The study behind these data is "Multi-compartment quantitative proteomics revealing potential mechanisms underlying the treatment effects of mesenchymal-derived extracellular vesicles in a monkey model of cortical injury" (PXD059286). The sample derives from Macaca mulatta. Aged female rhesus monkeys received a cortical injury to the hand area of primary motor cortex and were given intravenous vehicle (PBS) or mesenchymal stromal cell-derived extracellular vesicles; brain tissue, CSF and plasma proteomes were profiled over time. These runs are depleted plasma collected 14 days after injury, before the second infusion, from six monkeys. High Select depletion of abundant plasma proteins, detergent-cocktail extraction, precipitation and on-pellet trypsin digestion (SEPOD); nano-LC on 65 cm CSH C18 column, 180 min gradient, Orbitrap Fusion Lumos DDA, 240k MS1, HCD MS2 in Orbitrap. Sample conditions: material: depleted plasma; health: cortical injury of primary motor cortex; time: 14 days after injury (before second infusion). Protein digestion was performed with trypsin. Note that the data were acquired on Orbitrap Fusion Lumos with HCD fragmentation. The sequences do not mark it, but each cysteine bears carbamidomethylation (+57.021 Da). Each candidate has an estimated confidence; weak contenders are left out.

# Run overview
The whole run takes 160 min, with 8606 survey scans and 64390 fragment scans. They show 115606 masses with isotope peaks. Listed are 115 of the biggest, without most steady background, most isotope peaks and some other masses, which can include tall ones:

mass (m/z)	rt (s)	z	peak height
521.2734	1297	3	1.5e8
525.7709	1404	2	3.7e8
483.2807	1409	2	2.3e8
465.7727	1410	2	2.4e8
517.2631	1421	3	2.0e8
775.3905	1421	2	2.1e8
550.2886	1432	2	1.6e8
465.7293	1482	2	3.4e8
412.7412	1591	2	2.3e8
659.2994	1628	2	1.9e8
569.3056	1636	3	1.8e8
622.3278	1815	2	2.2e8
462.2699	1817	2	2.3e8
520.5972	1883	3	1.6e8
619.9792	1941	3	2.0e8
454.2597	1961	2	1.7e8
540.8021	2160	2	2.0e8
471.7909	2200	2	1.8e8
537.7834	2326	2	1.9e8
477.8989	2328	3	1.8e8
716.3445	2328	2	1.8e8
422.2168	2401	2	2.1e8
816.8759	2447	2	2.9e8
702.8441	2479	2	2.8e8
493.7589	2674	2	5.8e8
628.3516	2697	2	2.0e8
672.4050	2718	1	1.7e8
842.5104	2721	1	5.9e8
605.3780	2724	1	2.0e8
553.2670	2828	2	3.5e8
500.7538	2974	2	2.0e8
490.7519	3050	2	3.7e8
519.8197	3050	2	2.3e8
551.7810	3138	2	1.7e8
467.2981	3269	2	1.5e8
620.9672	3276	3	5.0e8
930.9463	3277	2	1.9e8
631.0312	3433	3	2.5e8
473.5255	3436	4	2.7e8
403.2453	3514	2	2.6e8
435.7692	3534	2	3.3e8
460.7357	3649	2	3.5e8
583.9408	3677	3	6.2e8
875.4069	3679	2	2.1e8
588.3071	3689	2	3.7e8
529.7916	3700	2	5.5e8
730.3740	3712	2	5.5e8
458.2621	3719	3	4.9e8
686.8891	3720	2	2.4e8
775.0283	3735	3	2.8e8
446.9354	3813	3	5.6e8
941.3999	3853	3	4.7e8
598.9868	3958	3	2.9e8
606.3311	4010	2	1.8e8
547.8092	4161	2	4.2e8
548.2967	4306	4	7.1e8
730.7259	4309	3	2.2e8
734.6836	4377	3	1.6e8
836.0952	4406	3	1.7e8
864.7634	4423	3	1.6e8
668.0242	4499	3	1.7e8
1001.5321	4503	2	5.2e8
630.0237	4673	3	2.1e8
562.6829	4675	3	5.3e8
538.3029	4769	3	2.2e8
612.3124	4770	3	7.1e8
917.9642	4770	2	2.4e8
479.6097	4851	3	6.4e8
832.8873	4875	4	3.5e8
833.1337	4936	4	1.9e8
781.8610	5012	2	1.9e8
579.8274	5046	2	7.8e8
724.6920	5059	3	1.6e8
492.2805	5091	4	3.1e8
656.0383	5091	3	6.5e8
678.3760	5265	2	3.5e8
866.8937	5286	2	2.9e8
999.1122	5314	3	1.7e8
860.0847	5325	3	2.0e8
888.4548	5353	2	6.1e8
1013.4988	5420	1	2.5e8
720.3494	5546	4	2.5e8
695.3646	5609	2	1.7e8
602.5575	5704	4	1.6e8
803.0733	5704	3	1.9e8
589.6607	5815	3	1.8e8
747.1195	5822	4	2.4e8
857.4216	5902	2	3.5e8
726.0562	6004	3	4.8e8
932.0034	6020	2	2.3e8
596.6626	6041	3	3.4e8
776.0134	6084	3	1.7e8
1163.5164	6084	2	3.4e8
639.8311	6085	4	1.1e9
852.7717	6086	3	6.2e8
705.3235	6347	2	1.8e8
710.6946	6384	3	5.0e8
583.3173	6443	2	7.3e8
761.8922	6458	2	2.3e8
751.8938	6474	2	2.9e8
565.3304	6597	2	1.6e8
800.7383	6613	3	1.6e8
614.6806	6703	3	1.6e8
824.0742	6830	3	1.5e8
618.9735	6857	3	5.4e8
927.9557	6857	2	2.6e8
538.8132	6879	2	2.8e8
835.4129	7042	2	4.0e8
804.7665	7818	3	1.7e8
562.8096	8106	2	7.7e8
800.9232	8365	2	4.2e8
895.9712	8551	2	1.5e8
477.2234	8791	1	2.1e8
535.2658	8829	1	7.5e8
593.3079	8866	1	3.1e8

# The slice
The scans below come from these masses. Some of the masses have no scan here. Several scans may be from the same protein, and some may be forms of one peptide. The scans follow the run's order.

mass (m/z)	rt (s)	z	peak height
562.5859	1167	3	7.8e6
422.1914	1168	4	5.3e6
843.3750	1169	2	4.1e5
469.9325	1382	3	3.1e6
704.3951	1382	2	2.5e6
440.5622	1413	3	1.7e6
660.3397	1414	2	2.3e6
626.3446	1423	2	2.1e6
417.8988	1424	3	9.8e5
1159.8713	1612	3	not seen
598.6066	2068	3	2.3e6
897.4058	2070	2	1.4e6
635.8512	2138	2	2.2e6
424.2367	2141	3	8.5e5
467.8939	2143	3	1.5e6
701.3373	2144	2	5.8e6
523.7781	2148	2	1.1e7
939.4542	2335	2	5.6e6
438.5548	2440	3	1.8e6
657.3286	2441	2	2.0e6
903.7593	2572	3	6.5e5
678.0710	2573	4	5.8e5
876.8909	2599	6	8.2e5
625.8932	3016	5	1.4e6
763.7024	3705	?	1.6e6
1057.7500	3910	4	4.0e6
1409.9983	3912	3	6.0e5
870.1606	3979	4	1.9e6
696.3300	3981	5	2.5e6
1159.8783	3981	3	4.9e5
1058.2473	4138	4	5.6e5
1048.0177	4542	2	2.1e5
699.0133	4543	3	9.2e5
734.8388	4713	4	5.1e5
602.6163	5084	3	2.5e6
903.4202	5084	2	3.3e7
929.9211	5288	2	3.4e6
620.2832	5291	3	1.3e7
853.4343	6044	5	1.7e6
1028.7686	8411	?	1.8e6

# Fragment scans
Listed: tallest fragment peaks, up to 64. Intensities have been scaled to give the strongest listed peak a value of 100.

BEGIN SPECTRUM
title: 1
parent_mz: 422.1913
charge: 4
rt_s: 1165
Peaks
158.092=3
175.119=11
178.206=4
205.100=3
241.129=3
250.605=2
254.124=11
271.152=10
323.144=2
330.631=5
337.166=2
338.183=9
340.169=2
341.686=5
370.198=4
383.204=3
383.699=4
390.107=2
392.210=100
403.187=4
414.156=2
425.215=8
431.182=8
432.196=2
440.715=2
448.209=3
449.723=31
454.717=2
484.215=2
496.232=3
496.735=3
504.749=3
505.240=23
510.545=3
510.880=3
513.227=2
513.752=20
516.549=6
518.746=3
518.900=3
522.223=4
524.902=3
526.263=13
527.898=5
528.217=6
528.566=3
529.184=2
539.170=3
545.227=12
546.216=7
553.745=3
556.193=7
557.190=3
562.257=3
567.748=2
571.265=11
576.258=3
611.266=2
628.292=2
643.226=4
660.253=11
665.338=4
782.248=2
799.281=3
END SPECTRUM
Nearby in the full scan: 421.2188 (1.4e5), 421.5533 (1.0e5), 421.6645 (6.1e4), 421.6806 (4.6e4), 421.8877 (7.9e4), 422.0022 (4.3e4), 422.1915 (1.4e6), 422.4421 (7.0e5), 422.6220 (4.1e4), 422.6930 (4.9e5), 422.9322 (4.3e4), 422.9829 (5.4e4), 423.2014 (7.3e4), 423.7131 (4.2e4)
Proposed sequence: NRCNDQDTRTSYR - 99%
Protein: Fibronectin (FN1, G7N8U7)
Peak identities:
y6(2+)	392.210
y7(2+)	449.723
y8-NH3(2+)	505.240
y8(2+)	513.752
y4	526.263
b4	545.227
y9(2+)	571.265
b2-NH3	254.124
y1	175.119
b5	660.253
b2	271.152
y2	338.183
y3	425.215
b3	431.182
y5(2+)	341.686
b5(2+)	330.631
a3	403.187
y5-NH3	665.338
b5-NH3	643.226
y6-NH3(2+)	383.699
y1-NH3	158.092
y6-H2O(2+)	383.204
y9-H2O(2+)	562.257
y8-H2O(2+)	504.749
y10(2+)	628.292
b3-NH3	414.156
int(CND)	390.107
y7-H2O(2+)	440.715

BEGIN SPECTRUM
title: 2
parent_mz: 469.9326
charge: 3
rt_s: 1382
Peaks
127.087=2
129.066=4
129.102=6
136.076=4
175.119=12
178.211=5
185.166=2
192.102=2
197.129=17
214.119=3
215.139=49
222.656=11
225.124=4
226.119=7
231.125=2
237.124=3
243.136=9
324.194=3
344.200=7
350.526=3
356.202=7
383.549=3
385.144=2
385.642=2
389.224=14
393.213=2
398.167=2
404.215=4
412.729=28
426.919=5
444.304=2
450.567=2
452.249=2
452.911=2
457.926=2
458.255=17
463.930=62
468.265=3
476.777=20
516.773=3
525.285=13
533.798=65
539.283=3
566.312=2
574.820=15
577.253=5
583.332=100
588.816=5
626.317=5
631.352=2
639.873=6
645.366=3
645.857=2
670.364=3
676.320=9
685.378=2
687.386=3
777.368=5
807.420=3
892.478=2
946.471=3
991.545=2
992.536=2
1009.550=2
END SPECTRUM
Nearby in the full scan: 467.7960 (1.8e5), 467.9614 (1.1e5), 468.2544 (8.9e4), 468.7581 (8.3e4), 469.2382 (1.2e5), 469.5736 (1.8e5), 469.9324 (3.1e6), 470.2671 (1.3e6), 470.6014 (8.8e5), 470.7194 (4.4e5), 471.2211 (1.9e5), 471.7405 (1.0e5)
Proposed sequence: EIVNKHNELRR - 99%
Protein: Cysteine rich secretory protein 3 (CRISP3, F7FY55)
Peak identities:
y9(2+)	583.332
y8(2+)	533.798
p-H2O(3+)	463.930
a2	215.139
y6(2+)	412.729
y7(2+)	476.777
y9-NH3(2+)	574.820
y9(3+)	389.224
y8-NH3(2+)	525.285
y1	175.119
y3(2+)	222.656
b2	243.136
y5(2+)	344.200
y8(3+)	356.202
y10(2+)	639.873
y10(3+)	426.919
b2-H2O	225.124
y6-NH3(2+)	404.215
y5-NH3	670.364
int(VN)	214.119
y6-NH3	807.420
b8-H2O	946.471
b3-H2O	324.194
y7-NH3(2+)	468.265
y5	687.386
y3	444.304

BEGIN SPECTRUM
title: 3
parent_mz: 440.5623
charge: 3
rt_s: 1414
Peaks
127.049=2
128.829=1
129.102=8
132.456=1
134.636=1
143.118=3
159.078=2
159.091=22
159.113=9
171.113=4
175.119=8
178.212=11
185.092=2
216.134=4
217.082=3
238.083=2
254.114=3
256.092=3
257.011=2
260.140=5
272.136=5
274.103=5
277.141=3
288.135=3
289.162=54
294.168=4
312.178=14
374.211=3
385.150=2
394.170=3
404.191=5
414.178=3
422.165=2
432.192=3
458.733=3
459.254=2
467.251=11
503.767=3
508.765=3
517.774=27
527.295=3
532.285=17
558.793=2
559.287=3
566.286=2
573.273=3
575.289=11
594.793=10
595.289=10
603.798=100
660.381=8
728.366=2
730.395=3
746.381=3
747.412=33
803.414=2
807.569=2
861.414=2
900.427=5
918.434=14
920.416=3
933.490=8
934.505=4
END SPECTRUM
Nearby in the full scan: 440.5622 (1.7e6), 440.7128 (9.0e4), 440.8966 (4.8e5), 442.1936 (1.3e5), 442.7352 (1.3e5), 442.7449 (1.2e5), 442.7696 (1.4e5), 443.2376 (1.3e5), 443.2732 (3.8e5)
Proposed sequence: IGDTWSKKDNR - 99%
Protein: Fibronectin (FN1, G7N8U7)
Peak identities:
y10(2+)	603.798
y2	289.162
y6	747.412
y8(2+)	517.774
Imm-W	159.091
y4	532.285
y9(2+)	575.289
y7(2+)	467.251
y10-NH3(2+)	595.289
y10-H2O(2+)	594.793
y1	175.119
y5	660.381
y7	933.490
int(GDT)	274.103
int(TW-CO)	260.140
y3	404.191
y2-NH3	272.136
int(SK)	216.134
b2	171.113
int(TW)	288.135
a2	143.118
y6-NH3	730.395
y8-H2O(2+)	508.765
b5	573.273
int(GDT-H2O)	256.092
y7-NH3(2+)	458.733
int(DT)	217.082
y6(2+)	374.211
int(SKKD)	459.254
y9-H2O(2+)	566.286

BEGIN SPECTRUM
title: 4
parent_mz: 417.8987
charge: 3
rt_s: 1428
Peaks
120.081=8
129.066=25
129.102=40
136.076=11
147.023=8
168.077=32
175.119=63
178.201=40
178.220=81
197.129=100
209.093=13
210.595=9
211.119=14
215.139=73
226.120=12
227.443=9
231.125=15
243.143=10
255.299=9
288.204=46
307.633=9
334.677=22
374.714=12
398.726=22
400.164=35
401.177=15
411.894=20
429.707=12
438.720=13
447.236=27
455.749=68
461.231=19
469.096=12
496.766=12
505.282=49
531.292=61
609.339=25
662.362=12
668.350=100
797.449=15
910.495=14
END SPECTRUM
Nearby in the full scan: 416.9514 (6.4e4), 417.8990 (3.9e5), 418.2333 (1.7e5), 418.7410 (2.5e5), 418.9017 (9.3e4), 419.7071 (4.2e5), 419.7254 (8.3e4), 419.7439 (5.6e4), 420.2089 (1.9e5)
Against scan 2, this peptide measures about 156.10 Da lighter. Shared peaks include scan 2's y1. Shifted by that mass, divided by the ion's charge: that scan's y3 to 288.204 (y2 here), y5 to 531.292 (y4 here), y6(2+) to 334.677 (y5(2+) here), y7(2+) to 398.726 (y6(2+) here), y8(2+) to 455.749 (y7(2+) here).
Proposed sequence: EIVNKHNELR - 99%
Protein: Cysteine rich secretory protein 3 (CRISP3, F7FY55)
Peak identities:
y5	668.350
a2	215.139
y7(2+)	455.749
y1	175.119
y4	531.292
y8(2+)	505.282
y2	288.204
y7-NH3(2+)	447.236
y5(2+)	334.677
y6(2+)	398.726
p-H2O(3+)	411.894
y7	910.495
y8-NH3(2+)	496.766

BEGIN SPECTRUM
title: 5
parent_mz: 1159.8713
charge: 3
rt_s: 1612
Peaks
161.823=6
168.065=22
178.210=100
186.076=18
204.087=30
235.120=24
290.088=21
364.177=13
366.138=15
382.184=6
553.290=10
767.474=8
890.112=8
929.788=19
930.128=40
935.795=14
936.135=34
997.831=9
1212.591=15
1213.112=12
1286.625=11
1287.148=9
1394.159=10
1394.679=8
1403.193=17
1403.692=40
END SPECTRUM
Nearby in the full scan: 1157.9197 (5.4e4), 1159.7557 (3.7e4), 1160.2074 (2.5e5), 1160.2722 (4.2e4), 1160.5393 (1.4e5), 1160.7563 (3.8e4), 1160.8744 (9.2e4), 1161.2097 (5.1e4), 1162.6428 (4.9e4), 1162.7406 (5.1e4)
Proposed sequence: no reliable match

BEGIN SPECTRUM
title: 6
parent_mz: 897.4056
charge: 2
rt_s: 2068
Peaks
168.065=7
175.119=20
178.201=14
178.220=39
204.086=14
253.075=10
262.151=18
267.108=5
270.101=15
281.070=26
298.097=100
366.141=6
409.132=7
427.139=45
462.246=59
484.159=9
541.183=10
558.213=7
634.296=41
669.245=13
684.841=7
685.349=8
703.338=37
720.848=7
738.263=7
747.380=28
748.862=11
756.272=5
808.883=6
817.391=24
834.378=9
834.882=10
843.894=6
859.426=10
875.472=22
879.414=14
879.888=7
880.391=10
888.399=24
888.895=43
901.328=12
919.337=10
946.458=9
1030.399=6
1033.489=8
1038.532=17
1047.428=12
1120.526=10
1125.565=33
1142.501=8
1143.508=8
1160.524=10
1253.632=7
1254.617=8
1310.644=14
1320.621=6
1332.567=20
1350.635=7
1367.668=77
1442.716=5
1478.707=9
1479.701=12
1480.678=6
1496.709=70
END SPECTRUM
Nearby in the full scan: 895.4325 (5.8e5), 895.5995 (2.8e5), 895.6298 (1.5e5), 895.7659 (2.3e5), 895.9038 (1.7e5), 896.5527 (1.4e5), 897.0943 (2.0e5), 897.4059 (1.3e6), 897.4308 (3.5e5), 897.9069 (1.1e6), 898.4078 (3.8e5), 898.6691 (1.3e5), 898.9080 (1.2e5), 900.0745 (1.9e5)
Proposed sequence: CHEGGQSYKIGDTWR - 99%
Protein: Fibronectin (FN1, G7N8U7)
Peak identities:
b2	298.097
y12	1367.668
y13	1496.709
y3	462.246
b3	427.139
p-NH3(2+)	888.895
y5	634.296
y9	1125.565
y6	747.380
p-H2O(2+)	888.399
y14(2+)	817.391
y7	875.472
b12	1332.567
y1	175.119
y8	1038.532
a2	270.101
y11	1310.644
b6	669.245
b9	1047.428
y13-NH3	1479.701
b8-H2O	901.328
y13(2+)	748.862
b8	919.337
b10	1160.524
b5	541.183
y13-H2O	1478.707
b4	484.159
b10-H2O+i	1143.508
b10-H2O	1142.501
y10	1253.632
b7-H2O	738.263
y12-NH3	1350.635
b3-H2O	409.132
b9-NH3	1030.399
y14-NH3(2+)	808.883
b7	756.272
int(HE)	267.108

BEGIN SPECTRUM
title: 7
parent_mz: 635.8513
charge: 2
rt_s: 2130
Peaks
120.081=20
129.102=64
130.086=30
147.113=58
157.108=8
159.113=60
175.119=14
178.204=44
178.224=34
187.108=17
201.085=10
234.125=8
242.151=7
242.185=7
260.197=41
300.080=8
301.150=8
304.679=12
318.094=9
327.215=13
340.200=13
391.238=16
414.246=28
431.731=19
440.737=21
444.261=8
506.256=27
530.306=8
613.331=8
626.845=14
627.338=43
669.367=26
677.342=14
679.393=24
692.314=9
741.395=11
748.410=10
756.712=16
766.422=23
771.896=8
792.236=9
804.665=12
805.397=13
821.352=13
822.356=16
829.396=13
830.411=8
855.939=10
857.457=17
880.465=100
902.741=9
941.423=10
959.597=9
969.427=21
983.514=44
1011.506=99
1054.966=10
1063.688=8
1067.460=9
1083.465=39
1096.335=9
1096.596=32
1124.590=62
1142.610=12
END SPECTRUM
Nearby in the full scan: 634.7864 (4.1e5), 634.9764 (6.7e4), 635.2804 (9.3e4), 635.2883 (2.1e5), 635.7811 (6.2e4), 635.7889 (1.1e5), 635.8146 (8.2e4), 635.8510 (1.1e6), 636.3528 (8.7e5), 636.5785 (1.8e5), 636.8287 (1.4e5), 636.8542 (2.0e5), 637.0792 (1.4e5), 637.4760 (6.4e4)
Proposed sequence: RAVSPPASNMLK - 99%
Protein: Cysteine rich secretory protein 3 (CRISP3, F7FY55)
Peak identities:
b9	880.465
b10	1011.506
y1-H2O	129.102
b11	1124.590
int(VS-CO)	159.113
y1	147.113
a10	983.514
p-NH3(2+)	627.338
y2	260.197
a11	1096.596
y1-NH3	130.086
b4	414.246
b10(2+)	506.256
b7	679.393
b8	766.422
b9(2+)	440.737
b9-H2O(2+)	431.731
y8	857.457
int(VS)	187.108
y3	391.238
p-H2O(2+)	626.845
b7(2+)	340.200
b3	327.215
b6(2+)	304.679
b8-H2O	748.410
y2-H2O	242.185

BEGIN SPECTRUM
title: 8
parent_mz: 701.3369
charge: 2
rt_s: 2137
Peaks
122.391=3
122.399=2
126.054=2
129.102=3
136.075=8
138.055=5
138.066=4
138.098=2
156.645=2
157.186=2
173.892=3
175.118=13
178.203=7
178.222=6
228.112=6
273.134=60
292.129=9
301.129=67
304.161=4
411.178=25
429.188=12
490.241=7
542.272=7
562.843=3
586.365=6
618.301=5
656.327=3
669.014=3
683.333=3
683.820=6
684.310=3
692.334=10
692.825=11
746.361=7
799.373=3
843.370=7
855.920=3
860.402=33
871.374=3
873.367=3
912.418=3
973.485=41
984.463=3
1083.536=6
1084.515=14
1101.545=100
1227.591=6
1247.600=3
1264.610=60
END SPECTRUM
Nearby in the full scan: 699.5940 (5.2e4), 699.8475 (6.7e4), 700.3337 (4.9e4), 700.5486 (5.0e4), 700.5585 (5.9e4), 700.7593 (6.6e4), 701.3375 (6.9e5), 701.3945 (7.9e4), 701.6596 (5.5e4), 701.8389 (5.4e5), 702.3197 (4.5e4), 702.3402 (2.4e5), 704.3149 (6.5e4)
Proposed sequence: HYQINQQWER - 99%
Protein: Fibronectin (FN1, G7N8U7)
Peak identities:
y8	1101.545
b2	301.129
y9	1264.610
a2	273.134
y7	973.485
y6	860.402
b3-H2O	411.178
y8-NH3	1084.515
y1	175.118
b3	429.188
p-NH3(2+)	692.825
p-H2O(2+)	692.334
int(YQ)	292.129
Imm-Y	136.075
b4	542.272
y5	746.361
y3	490.241
y6-NH3	843.370
y8-H2O	1083.536
y4	618.301
y2	304.161

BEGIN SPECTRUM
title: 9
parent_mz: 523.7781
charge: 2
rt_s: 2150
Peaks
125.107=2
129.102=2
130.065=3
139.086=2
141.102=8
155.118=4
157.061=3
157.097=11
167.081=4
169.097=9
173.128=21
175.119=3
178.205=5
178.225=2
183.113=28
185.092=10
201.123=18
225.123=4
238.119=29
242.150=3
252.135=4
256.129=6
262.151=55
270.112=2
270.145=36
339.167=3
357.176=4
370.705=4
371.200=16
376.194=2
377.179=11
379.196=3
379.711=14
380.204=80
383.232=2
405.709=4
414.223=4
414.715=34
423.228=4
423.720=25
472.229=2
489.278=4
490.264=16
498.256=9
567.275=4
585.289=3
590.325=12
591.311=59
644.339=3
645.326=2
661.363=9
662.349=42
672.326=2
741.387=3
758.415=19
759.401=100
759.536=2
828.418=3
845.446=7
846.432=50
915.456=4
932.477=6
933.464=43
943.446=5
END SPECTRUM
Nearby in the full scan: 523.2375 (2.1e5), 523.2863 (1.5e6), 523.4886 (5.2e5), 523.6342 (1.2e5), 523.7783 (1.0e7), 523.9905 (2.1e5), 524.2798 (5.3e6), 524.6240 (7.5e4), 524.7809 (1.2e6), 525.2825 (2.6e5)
Proposed sequence: SLSPSKGENK - 50%
Protein: Membrane-associated guanylate kinase, WW and PDZ domain-containing protein 3 (MAGI3, F7DWC1), if the peptide is right
Peak identities:
y7	759.401
y7(2+)	380.204
y8	846.432
y6	662.349
b3-H2O	270.145
y8-H2O(2+)	414.715
b2-H2O	183.113
y8(2+)	423.720
a2	173.128
b2	201.123
y7-H2O(2+)	371.200
int(SP-CO)	157.097
int(SP)	185.092
int(SP-H2O)	167.081
y7-H2O	741.387
y8-H2O	828.418
y6-H2O	644.339
y1-H2O	129.102
y6-NH3	645.326
Probable co-eluting peptide: LSSPATLNSR (2+, m/z 523.29): y1 175.119, y2 262.151, y3 376.194, y4 489.278, y5 590.325, y6 661.363, y7 758.415, y8 845.446, y9 932.477

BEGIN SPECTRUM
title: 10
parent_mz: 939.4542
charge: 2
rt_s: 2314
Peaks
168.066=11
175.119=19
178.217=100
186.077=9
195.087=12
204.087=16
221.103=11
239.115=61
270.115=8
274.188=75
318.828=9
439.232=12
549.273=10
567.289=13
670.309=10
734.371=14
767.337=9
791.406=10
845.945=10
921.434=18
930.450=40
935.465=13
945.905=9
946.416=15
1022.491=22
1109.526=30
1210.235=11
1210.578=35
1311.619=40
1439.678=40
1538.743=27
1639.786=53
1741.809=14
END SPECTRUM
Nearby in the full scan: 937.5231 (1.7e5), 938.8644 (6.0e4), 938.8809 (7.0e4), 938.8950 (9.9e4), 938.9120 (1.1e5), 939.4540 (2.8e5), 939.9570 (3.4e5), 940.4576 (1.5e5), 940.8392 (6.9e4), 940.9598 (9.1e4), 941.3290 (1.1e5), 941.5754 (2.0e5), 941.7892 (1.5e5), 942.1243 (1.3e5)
Proposed sequence: HTTVQTTSSGSGPFTDVR - 99%
Protein: Fibronectin (FN1, G7N8U7)
Peak identities:
y2	274.188
b2	239.115
y16	1639.786
y13	1311.619
p-H2O(2+)	930.450
y14	1439.678
y12	1210.578
y11	1109.526
y15	1538.743
y10	1022.491
y1	175.119
y9	935.465
b5	567.289
b4	439.232
b2-H2O	221.103
y7	791.406
b5-H2O	549.273

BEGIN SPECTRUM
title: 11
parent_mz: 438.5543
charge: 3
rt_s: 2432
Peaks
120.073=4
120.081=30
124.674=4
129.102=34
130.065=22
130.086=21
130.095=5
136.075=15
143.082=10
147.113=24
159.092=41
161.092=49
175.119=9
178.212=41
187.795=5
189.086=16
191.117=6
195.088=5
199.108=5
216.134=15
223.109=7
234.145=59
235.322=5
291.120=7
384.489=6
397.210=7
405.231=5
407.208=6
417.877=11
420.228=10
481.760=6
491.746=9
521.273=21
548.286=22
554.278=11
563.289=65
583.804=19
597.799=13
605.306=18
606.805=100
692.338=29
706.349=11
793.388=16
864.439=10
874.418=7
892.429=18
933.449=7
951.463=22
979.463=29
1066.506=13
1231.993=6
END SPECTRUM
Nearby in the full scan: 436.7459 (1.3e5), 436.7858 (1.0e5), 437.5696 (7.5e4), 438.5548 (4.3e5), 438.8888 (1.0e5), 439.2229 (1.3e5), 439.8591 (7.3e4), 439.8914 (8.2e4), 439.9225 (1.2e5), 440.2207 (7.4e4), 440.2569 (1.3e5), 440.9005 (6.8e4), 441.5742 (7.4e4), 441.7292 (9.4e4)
Proposed sequence: TSYRIGDTWSK - 99%
Protein: Fibronectin (FN1, G7N8U7)
Peak identities:
y10(2+)	606.805
y9(2+)	563.289
y2	234.145
a2	161.092
Imm-W	159.092
y1-H2O	129.102
y1	147.113
y1-NH3	130.086
y4	521.273
b7	793.388
b2	189.086
Imm-Y	136.075
y2-H2O	216.134
y10-H2O(2+)	597.799
y9-H2O(2+)	554.278
y3	420.228
y8(2+)	481.760
int(SYR)	407.208

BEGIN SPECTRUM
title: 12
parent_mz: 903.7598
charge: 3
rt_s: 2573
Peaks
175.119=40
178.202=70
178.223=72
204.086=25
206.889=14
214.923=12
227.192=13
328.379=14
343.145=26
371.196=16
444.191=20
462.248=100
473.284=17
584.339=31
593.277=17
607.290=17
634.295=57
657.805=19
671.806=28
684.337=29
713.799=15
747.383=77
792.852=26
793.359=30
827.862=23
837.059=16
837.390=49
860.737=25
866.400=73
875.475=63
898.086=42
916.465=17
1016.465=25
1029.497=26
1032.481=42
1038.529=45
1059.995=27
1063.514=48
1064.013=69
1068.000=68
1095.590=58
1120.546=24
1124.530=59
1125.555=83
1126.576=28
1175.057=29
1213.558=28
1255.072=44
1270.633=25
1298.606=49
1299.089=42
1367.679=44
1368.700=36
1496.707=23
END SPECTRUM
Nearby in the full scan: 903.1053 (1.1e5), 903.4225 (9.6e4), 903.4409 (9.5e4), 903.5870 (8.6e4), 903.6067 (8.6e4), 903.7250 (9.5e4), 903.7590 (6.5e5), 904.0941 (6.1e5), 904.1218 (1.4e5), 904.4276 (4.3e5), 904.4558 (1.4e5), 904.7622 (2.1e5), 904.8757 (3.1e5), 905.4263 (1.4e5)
Relative to scan 6, the neutral mass is about 915.46 Da heavier. Shared peaks include that scan's y3, y5, y6, y7, y8, y9, y12 and y13. Moved by the same mass: that scan's b2 to 1213.558 (b10 here).
Proposed sequence: ISCTIANRCHEGGQSYKIGDTWR - 99%
Protein: Fibronectin (FN1, G7N8U7)
Peak identities:
y3	462.248
y9	1125.555
y6	747.383
y18(2+)	1068.000
y7	875.475
b20(2+)	1124.530
y5	634.295
y22(2+)	1298.606
y8	1038.529
y21(2+)	1255.072
y12	1367.679
p-NH3(3+)	898.086
y17(2+)	1032.481
y1	175.119
b14(2+)+i	793.359
y12(2+)	684.337
b21(2+)	1175.057
b11(2+)	671.806
b10	1213.558
b18-H2O(2+)	1029.497
b3-H2O	343.145
b14(2+)	792.852
b15-NH3(2+)	827.862
y13	1496.707
b4-H2O	444.191
b8	916.465
b10(2+)	607.290
y21(3+)	837.059

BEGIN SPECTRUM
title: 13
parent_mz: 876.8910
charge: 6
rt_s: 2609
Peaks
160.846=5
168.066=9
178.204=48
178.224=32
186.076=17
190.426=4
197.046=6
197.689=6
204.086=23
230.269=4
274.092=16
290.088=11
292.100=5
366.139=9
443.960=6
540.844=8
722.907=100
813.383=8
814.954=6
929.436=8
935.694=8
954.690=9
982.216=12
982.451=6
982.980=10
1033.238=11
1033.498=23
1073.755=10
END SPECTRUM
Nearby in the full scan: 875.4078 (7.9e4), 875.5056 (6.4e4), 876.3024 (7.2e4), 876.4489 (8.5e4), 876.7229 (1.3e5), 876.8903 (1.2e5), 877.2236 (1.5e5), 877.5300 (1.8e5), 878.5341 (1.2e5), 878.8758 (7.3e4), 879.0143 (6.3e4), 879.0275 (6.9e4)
Proposed sequence: not identified

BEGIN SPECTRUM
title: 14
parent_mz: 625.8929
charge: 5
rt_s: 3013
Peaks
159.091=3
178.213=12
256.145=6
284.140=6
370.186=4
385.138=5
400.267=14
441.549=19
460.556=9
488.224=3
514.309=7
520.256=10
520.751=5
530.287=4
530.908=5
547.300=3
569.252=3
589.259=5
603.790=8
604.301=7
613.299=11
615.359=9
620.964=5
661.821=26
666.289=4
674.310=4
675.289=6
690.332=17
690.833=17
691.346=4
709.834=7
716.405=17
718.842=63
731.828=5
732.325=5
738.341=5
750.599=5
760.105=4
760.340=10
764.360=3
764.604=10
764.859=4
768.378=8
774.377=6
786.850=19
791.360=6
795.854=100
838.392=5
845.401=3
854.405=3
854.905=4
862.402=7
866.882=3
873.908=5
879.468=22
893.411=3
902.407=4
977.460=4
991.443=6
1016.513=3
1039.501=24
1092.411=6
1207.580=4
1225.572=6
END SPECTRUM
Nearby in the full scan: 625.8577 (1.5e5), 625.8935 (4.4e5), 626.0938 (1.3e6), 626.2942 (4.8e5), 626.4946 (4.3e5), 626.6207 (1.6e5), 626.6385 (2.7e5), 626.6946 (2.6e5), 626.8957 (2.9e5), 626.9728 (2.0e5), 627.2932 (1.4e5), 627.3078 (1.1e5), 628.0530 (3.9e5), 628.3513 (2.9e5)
Proposed sequence: no reliable match
Seems to contain ions of: KCSTSPLLEACTFHRA (3+, m/z 626.64): y4 530.287, b7 774.377, y6 791.360, y7 862.402, y8 991.443, b9 1016.513

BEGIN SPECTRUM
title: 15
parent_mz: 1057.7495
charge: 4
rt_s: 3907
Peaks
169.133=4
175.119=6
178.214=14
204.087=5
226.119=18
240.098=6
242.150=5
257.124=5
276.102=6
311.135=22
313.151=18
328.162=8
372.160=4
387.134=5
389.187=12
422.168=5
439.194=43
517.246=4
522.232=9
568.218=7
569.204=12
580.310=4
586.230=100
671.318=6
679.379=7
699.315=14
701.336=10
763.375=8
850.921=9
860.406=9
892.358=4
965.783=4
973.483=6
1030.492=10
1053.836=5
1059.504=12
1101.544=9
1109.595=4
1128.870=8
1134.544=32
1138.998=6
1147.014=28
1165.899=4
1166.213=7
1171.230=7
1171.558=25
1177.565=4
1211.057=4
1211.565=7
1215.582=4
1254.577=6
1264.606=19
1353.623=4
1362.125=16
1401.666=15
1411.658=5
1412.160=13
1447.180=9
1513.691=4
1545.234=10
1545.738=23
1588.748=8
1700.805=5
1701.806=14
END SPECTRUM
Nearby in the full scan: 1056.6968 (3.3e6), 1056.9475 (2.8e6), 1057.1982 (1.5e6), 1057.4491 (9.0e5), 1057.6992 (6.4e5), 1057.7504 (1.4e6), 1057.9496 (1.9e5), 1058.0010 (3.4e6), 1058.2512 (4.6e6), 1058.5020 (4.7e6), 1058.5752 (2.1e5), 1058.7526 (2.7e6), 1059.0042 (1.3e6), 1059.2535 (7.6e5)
Relative to scan 8, this peptide measures about 2826.31 Da heavier. The peaks in common include that scan's y1, y6, y7, y8 and y9.
Proposed sequence: [-17.0265]-QAQQM[+15.9949]IQPQSPVAVSQSKPGCYDNGKHYQINQQWER - 99%
Protein: Fibronectin (FN1, G7N8U7)
Peak identities:
b5	586.230
b4	439.194
y29(3+)	1134.544
y18(2+)	1147.014
y26(2+)+i	1545.738
b3	311.135
y9	1264.606
int(PQS)	313.151
int(QP)	226.119
y22(2+)	1362.125
y10	1401.666
b6	699.315
y23(2+)+i	1412.160
y27(3+)	1059.504
b5-NH3	569.204
int(QM[+15.9949]I)	389.187
y26(3+)	1030.492
y10(2+)	701.336
y26(2+)	1545.234
y6	860.406
y24(2+)	1447.180
b5-CH4SO	522.232
y8	1101.544
y13(2+)	850.921
int(AQQ)	328.162
y27(2+)	1588.748
b7-CH4SO	763.375
y19(2+)+i	1211.565
b5-H2O	568.218
int(QM[+15.9949])	276.102
y7	973.483
y20(2+)	1254.577
y1	175.119
a6	671.318
y23(2+)	1411.658
int(IQ)	242.150
int(QQ)	257.124
b4-NH3	422.168
y19(2+)	1211.057
int(QQM[+15.9949]I)	517.246
int(PQSPVA)	580.310

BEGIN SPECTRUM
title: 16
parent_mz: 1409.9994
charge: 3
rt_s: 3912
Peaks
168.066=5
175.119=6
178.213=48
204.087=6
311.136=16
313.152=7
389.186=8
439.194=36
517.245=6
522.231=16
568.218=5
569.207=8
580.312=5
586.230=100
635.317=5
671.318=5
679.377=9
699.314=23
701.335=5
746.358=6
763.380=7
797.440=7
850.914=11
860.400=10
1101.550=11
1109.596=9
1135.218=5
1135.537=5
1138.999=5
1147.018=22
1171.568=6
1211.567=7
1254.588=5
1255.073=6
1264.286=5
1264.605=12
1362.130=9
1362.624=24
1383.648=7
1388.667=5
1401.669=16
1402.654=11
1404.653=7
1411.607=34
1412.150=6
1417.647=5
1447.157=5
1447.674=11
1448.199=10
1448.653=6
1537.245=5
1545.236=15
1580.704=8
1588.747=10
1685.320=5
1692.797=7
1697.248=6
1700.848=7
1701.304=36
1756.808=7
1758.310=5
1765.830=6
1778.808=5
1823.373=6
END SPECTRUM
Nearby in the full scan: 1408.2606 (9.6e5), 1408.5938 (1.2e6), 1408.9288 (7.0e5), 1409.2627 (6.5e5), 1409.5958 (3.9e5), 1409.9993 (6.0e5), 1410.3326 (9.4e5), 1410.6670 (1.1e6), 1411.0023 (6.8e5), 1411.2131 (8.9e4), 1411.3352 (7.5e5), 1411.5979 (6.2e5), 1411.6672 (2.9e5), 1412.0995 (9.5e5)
Same neutral mass as scan 15, in a different charge state and at about the same time. Recurring here: scan 15's y10(2+), y13(2+), y18(2+), y20(2+), y22(2+), y24(2+), y26(2+) and y27(2+).
Proposed sequence: [-17.0265]-QAQQM[+15.9949]IQPQSPVAVSQSKPGCYDNGKHYQINQQWER - 99%
Protein: Fibronectin (FN1, G7N8U7)
Peak identities:
b5	586.230
y29(2+)	1701.304
b4	439.194
y22(2+)+i	1362.624
b6	699.314
y18(2+)	1147.018
b3	311.136
b5-CH4SO	522.231
y10	1401.669
y26(2+)	1545.236
y9	1264.605
y23-H2O(2+)	1402.654
y13(2+)	850.914
y8	1101.550
y6	860.400
y27(2+)	1588.747
y22(2+)	1362.130
int(QM[+15.9949]I)	389.186
b5-NH3	569.207
b7-CH4SO	763.380
y13	1700.848
y29-NH3(2+)	1692.797
y10-H2O	1383.648
int(PQS)	313.152
y30-NH3(2+)	1756.808
y1	175.119
y5	746.358
int(QQM[+15.9949]I)	517.245
a6	671.318
b6-CH4SO	635.317
b13-H2O	1388.667
y24(2+)	1447.157
y20(2+)	1254.588
b5-H2O	568.218
y10(2+)	701.335
int(PQSPVA)	580.312

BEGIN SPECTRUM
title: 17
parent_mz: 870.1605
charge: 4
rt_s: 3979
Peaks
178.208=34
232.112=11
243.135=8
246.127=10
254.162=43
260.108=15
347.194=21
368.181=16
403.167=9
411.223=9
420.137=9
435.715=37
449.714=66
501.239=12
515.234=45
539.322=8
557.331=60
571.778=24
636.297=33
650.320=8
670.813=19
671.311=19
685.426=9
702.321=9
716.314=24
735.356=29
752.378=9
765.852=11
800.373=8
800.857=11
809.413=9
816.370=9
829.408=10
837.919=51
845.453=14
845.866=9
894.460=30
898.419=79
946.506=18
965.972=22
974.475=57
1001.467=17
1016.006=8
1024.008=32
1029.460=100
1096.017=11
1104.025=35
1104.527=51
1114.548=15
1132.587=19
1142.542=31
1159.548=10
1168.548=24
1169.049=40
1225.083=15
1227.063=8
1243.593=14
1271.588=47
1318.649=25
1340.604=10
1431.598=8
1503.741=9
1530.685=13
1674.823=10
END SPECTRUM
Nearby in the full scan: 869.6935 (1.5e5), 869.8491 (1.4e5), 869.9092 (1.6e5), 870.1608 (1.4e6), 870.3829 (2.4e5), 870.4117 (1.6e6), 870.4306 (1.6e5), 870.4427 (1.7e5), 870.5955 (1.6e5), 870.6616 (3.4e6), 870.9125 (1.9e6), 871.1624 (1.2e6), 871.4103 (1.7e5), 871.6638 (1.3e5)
Proposed sequence: RPHETGGYMLECVCLGNGKGEWTCKPIAEK - 99%
Protein: Fibronectin (FN1, G7N8U7)
Peak identities:
b9	1029.460
b8	898.419
b8(2+)	449.714
y5	557.331
y17(2+)	974.475
y15(2+)	837.919
y19(2+)+i	1104.527
b11	1271.588
b9(2+)	515.234
b2	254.162
y20(2+)+i	1169.049
y19(2+)	1104.025
b11(2+)	636.297
y18(2+)	1024.008
b10	1142.542
y16(2+)	894.460
b7	735.356
y11	1318.649
y20(2+)	1168.548
b10(2+)	571.778
b12(2+)	716.314
y17-NH3(2+)	965.972
y3	347.194
y9	1132.587
y8	946.506
a9	1001.467
b7(2+)	368.181
int(CV)	260.108
y21(2+)	1225.083
a10	1114.548
y7	845.453
a11	1243.593
b13	1530.685
int(CV-CO)	232.112
b13(2+)	765.852
y15-NH3(2+)	829.408
y20-H2O(2+)	1159.548
y15	1674.823
int(PIAE)	411.223
y6	685.426
int(LEC)	403.167
y14(2+)	809.413
b14(2+)	845.866
int(CVC)	420.137
int(LE)	243.135
y5-H2O	539.322

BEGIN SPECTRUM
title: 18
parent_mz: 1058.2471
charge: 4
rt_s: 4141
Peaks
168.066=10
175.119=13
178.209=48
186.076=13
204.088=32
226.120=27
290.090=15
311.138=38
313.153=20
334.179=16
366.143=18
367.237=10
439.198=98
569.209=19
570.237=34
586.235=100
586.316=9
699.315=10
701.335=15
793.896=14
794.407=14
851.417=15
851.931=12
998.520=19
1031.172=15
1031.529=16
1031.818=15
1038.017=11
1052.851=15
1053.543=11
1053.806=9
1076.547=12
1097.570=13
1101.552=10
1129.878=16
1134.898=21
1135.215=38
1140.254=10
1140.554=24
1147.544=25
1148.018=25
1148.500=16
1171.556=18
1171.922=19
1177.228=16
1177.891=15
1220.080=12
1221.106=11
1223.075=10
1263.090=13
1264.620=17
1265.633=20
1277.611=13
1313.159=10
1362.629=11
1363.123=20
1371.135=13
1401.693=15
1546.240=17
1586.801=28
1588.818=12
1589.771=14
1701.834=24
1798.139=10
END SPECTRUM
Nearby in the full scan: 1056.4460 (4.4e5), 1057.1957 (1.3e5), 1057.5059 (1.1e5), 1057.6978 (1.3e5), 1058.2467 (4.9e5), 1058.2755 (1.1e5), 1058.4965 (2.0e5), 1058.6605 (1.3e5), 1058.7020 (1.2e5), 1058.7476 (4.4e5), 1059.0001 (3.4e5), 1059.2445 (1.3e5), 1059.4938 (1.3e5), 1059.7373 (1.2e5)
Relative to scan 8, the neutral mass is about 2828.30 Da heavier. The peaks in common include scan 8's y1, y8 and y9.
Proposed sequence: QAQQMIQPQSPVAVSQSKPGCYDN[+0.9840]GKHYQINQQWER - 60%
Protein: Fibronectin (FN1, G7N8U7), if the peptide is right
Peak identities:
b4-NH3	439.198
b3-NH3	311.138
b5-NH3	570.237
y12	1586.801
b10	1140.554
y13	1701.834
y29(3+)	1134.898
int(PQS)	313.153
y9+i	1265.633
y22(2+)+i	1363.123
y9	1264.620
y10	1401.693
y13(2+)	851.417
y10(2+)	701.335
y12(2+)	793.896
y1	175.119
b9	1053.543
y22(2+)	1362.629
int(PVAV)	367.237
y8	1101.552

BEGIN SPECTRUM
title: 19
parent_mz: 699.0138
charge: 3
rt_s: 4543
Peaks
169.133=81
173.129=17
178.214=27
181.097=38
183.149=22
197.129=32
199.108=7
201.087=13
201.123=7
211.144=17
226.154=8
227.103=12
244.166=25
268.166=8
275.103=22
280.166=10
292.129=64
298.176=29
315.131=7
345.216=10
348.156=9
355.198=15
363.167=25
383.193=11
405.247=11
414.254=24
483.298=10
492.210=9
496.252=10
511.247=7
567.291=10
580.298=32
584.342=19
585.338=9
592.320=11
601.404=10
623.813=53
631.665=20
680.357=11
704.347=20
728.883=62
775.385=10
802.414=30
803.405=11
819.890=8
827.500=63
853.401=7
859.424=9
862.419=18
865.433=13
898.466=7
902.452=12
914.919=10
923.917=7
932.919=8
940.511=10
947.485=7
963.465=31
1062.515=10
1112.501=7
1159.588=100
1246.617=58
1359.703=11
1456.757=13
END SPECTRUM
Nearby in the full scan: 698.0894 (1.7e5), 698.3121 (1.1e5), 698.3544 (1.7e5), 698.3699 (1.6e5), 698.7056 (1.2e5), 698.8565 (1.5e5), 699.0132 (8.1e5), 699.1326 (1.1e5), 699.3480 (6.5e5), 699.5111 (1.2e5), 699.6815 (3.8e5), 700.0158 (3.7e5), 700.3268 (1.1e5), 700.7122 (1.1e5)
Proposed sequence: YQAEFPISPVTSAHAGTYR - 99%
Protein: Leukocyte immunoglobulin like receptor A3 (LILRA4, F7H3I2)
Peak identities:
y11	1159.588
int(PV-CO)	169.133
b2	292.129
y14(2+)	728.883
y12	1246.617
y12(2+)	623.813
y11(2+)	580.298
int(PV)	197.129
y9	963.465
y15(2+)	802.414
int(PIS)	298.176
b3	363.167
b2-NH3	275.103
int(PI-CO)	183.149
y6	704.347
y8	862.419
int(PI)	211.144
int(IS-CO)	173.129
y14	1456.757
int(AE)	201.087
y17(2+)	902.452
y13(2+)	680.357
y13	1359.703
int(PIS-H2O)	280.166
y5	567.291
y4	496.252
y7	775.385
int(AEF)	348.156
b4	492.210
int(IS)	201.123

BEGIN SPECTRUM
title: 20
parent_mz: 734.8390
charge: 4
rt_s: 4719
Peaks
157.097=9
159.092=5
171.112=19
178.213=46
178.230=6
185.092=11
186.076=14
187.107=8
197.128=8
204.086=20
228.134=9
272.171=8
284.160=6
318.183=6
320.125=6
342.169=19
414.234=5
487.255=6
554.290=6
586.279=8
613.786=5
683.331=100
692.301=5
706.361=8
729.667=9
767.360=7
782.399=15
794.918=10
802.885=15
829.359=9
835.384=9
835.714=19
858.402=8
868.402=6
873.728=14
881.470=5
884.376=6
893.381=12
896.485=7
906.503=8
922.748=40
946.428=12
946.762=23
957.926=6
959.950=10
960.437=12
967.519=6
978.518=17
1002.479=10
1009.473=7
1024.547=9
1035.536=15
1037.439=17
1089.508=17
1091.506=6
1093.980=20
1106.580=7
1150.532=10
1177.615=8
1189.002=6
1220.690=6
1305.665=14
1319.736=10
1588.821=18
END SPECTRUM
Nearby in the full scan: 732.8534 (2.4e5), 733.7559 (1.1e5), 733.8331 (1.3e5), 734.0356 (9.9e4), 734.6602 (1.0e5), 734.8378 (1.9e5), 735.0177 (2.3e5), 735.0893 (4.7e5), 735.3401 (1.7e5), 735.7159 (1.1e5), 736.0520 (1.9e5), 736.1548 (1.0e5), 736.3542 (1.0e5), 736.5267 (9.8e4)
Proposed sequence: VAFDGFILCKEGEDEHSQCLNSQPR - 99%
Protein: Leukocyte immunoglobulin like receptor A3 (LILRA4, F7H3I2)
Peak identities:
y23(3+)	922.748
y24(3+)+i	946.762
y18(2+)	1093.980
b2	171.112
y21(3+)+i	835.714
y17(2+)	1037.439
y9	1089.508
y22(3+)	873.728
y15(2+)	893.381
y24(3+)	946.428
y19(2+)	1150.532
y8	1002.479
y18(3+)	729.667
y21(3+)	835.384
y2	272.171
y19(3+)	767.360
int(FDG)	320.125
b3	318.183
y15-H2O(2+)	884.376
y4	487.255
y10(2+)	613.786

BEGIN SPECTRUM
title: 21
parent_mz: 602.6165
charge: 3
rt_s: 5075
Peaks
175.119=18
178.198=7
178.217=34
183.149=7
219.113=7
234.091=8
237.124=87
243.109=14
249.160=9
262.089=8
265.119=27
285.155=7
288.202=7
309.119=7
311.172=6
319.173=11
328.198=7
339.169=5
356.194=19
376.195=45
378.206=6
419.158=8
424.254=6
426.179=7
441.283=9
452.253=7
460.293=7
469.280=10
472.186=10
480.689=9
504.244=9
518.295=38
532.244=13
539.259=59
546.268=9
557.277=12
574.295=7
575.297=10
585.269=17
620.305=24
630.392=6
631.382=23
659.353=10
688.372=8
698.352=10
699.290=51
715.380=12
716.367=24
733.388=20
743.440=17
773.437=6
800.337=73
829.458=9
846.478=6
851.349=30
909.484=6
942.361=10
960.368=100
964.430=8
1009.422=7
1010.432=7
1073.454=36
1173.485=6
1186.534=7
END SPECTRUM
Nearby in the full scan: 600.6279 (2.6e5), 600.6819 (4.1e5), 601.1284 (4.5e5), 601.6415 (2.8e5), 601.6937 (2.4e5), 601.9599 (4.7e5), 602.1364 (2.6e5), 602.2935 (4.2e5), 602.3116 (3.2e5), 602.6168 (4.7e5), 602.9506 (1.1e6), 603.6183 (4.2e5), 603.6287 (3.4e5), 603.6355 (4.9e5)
Proposed sequence: TYLGNALICTCYGGSR - 99%
Protein: Fibronectin (FN1, G7N8U7)
Peak identities:
y8	960.368
a2	237.124
y7	800.337
y5	539.259
y6	699.290
y4	376.195
y9	1073.454
b2	265.119
b6	620.305
b7-NH3	716.367
b7	733.388
int(LGNA)	356.194
y1	175.119
int(GNA)	243.109
b5-NH3	532.244
b7-H2O	715.380
y3	319.173
y8-H2O	942.361
y8(2+)	480.689
int(LGN)	285.155
y10	1186.534
b8	846.478
b3	378.206
Probable co-eluting peptide: KAFLDCCNYITELR (3+, m/z 601.62): y2 288.202, b4 460.293, y4 518.295, y5 631.382, b8 1009.422

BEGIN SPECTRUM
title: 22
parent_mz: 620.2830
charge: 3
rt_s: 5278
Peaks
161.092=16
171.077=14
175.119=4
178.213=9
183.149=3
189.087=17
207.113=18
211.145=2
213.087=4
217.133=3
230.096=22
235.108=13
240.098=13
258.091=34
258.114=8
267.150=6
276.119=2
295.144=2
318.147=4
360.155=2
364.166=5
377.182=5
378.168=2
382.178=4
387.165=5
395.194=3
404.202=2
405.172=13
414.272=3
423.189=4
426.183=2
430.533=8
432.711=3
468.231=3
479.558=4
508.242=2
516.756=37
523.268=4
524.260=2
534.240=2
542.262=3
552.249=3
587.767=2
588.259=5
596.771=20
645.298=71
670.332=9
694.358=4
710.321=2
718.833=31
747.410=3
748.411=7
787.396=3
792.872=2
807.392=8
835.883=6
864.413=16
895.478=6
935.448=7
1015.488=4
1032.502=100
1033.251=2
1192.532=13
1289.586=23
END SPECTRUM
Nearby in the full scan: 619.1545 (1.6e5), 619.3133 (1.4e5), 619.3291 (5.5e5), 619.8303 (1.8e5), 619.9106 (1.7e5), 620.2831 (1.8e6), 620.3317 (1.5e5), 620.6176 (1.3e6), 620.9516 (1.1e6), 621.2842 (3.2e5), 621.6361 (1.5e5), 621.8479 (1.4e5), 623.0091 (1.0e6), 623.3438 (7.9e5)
Proposed sequence: STSFFPCPAGHFNSFR - 99%
Protein: Galectin-3-binding protein (EGK_09048, G7NH09)
Peak identities:
y9	1032.502
y11(2+)	645.298
y9(2+)	516.756
int(PC)	258.091
y12(2+)	718.833
y11	1289.586
int(PC-CO)	230.096
y10(2+)	596.771
int(SF-CO)	207.113
b2	189.087
a2	161.092
y7	864.413
b2-H2O	171.077
y10	1192.532
int(SF)	235.108
y5	670.332
y6	807.392
y8	935.448
int(FF-CO)	267.150
y14(2+)	835.883
y10-NH3(2+)	588.259
int(SFF-H2O)	364.166
y4	523.268
y1	175.119
int(SFF)	382.178
b4	423.189
y7(2+)	432.711
y6-H2O(2+)	395.194
b5-H2O	552.249
y8(2+)	468.231
int(PCPA)	426.183
y10-H2O(2+)	587.767
b3	276.119
y12-NH3(2+)	710.321
y6(2+)	404.202
y9-NH3(2+)	508.242
int(FF)	295.144

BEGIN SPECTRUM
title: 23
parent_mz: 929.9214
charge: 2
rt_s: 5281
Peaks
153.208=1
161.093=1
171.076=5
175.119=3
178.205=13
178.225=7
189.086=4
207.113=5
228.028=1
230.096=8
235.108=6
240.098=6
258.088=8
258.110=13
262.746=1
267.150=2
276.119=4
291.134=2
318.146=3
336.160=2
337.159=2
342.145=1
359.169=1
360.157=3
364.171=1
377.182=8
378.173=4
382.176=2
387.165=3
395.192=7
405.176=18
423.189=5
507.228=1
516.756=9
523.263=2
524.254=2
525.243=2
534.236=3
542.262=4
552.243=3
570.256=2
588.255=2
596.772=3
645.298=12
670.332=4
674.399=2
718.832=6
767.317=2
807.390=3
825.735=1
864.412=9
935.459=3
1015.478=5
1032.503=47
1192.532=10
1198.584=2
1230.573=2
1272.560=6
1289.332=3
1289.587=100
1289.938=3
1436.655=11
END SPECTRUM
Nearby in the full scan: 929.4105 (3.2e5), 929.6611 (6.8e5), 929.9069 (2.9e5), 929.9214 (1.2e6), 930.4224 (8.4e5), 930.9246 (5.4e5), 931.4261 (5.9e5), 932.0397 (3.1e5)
Same neutral mass as scan 22, in a different charge state and at about the same time. Shared peaks include scan 22's y7, y9, y9(2+), y10, y10(2+), y11, y11(2+) and y12(2+).
Proposed sequence: STSFFPCPAGHFNSFR - 99%
Protein: Galectin-3-binding protein (EGK_09048, G7NH09)
Peak identities:
y11	1289.587
y9	1032.503
b4-H2O	405.176
b3-H2O	258.110
y11(2+)	645.298
y12	1436.655
y10	1192.532
y7	864.412
y9(2+)	516.756
a4	395.192
int(SF)	235.108
y11-NH3	1272.560
y12(2+)	718.832
y9-NH3	1015.478
int(SF-CO)	207.113
b4	423.189
b2-H2O	171.076
a5	542.262
y5	670.332
b3	276.119
b2	189.086
y10(2+)	596.772
b5-H2O	552.243
y6	807.390
y1	175.119
y4	523.263
int(SFF)	382.176
b5	570.256
y10-NH3(2+)	588.255
a2	161.093

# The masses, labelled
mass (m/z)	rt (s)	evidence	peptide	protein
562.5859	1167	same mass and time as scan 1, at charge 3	NRCNDQDTRTSYR	FN1
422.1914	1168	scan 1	NRCNDQDTRTSYR	FN1
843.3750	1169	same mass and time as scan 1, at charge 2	NRCNDQDTRTSYR	FN1
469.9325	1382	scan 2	EIVNKHNELRR	CRISP3
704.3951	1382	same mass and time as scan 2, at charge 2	EIVNKHNELRR	CRISP3
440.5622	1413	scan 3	IGDTWSKKDNR	FN1
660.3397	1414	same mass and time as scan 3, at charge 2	IGDTWSKKDNR	FN1
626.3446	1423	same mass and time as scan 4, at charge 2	EIVNKHNELR	CRISP3
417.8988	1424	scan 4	EIVNKHNELR	CRISP3
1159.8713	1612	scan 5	unknown	-
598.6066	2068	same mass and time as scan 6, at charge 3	CHEGGQSYKIGDTWR	FN1
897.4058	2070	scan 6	CHEGGQSYKIGDTWR	FN1
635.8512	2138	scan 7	RAVSPPASNMLK	CRISP3
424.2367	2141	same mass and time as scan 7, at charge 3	RAVSPPASNMLK	CRISP3
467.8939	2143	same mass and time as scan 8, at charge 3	HYQINQQWER	FN1
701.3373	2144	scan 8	HYQINQQWER	FN1
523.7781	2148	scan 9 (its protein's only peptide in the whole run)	SLSPSKGENK (only a guess)	MAGI3, if the peptide is right (rests on one peptide)
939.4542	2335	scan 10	HTTVQTTSSGSGPFTDVR	FN1
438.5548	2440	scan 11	TSYRIGDTWSK	FN1
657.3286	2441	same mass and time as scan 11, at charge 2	TSYRIGDTWSK	FN1
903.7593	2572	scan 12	ISCTIANRCHEGGQSYKIGDTWR	FN1
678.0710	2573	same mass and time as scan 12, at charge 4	ISCTIANRCHEGGQSYKIGDTWR	FN1
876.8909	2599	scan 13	unknown	-
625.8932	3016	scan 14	unknown	-
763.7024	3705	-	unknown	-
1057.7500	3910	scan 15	[-17.0265]-QAQQM[+15.9949]IQPQSPVAVSQSKPGCYDNGKHYQINQQWER	FN1
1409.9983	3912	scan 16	[-17.0265]-QAQQM[+15.9949]IQPQSPVAVSQSKPGCYDNGKHYQINQQWER	FN1
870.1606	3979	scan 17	RPHETGGYMLECVCLGNGKGEWTCKPIAEK	FN1
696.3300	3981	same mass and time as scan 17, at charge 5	RPHETGGYMLECVCLGNGKGEWTCKPIAEK	FN1
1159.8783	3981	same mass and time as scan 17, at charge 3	RPHETGGYMLECVCLGNGKGEWTCKPIAEK	FN1
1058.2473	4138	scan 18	QAQQMIQPQSPVAVSQSKPGCYDN[+0.9840]GKHYQINQQWER (uncertain)	FN1, if the peptide is right
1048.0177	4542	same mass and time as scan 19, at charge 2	YQAEFPISPVTSAHAGTYR	LILRA4
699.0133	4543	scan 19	YQAEFPISPVTSAHAGTYR	LILRA4
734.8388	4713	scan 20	VAFDGFILCKEGEDEHSQCLNSQPR	LILRA4
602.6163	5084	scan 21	TYLGNALICTCYGGSR	FN1
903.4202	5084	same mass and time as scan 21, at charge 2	TYLGNALICTCYGGSR	FN1
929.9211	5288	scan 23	STSFFPCPAGHFNSFR	Galectin-3-binding protein (G7NH09)
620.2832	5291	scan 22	STSFFPCPAGHFNSFR	Galectin-3-binding protein (G7NH09)
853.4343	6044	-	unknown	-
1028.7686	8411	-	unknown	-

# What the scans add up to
- Scans 1, 3, 6, 8, 10, 11, 12, 15, 16, 17 and 21: 10 peptides of Fibronectin (FN1, G7N8U7). These scans cover residues 32-83, 133-185, 229-252 and 273-290 of its 2477 residues. Scan 18 may belong here too.
- Scans 2, 4 and 7: 3 peptides of Cysteine rich secretory protein 3 (CRISP3, F7FY55). These scans cover residues 91-112 of its 295 residues.
- Scans 19 and 20: 2 peptides of Leukocyte immunoglobulin like receptor A3 (LILRA4, F7H3I2). These scans cover residues 149-173 and 378-396 of its 439 residues.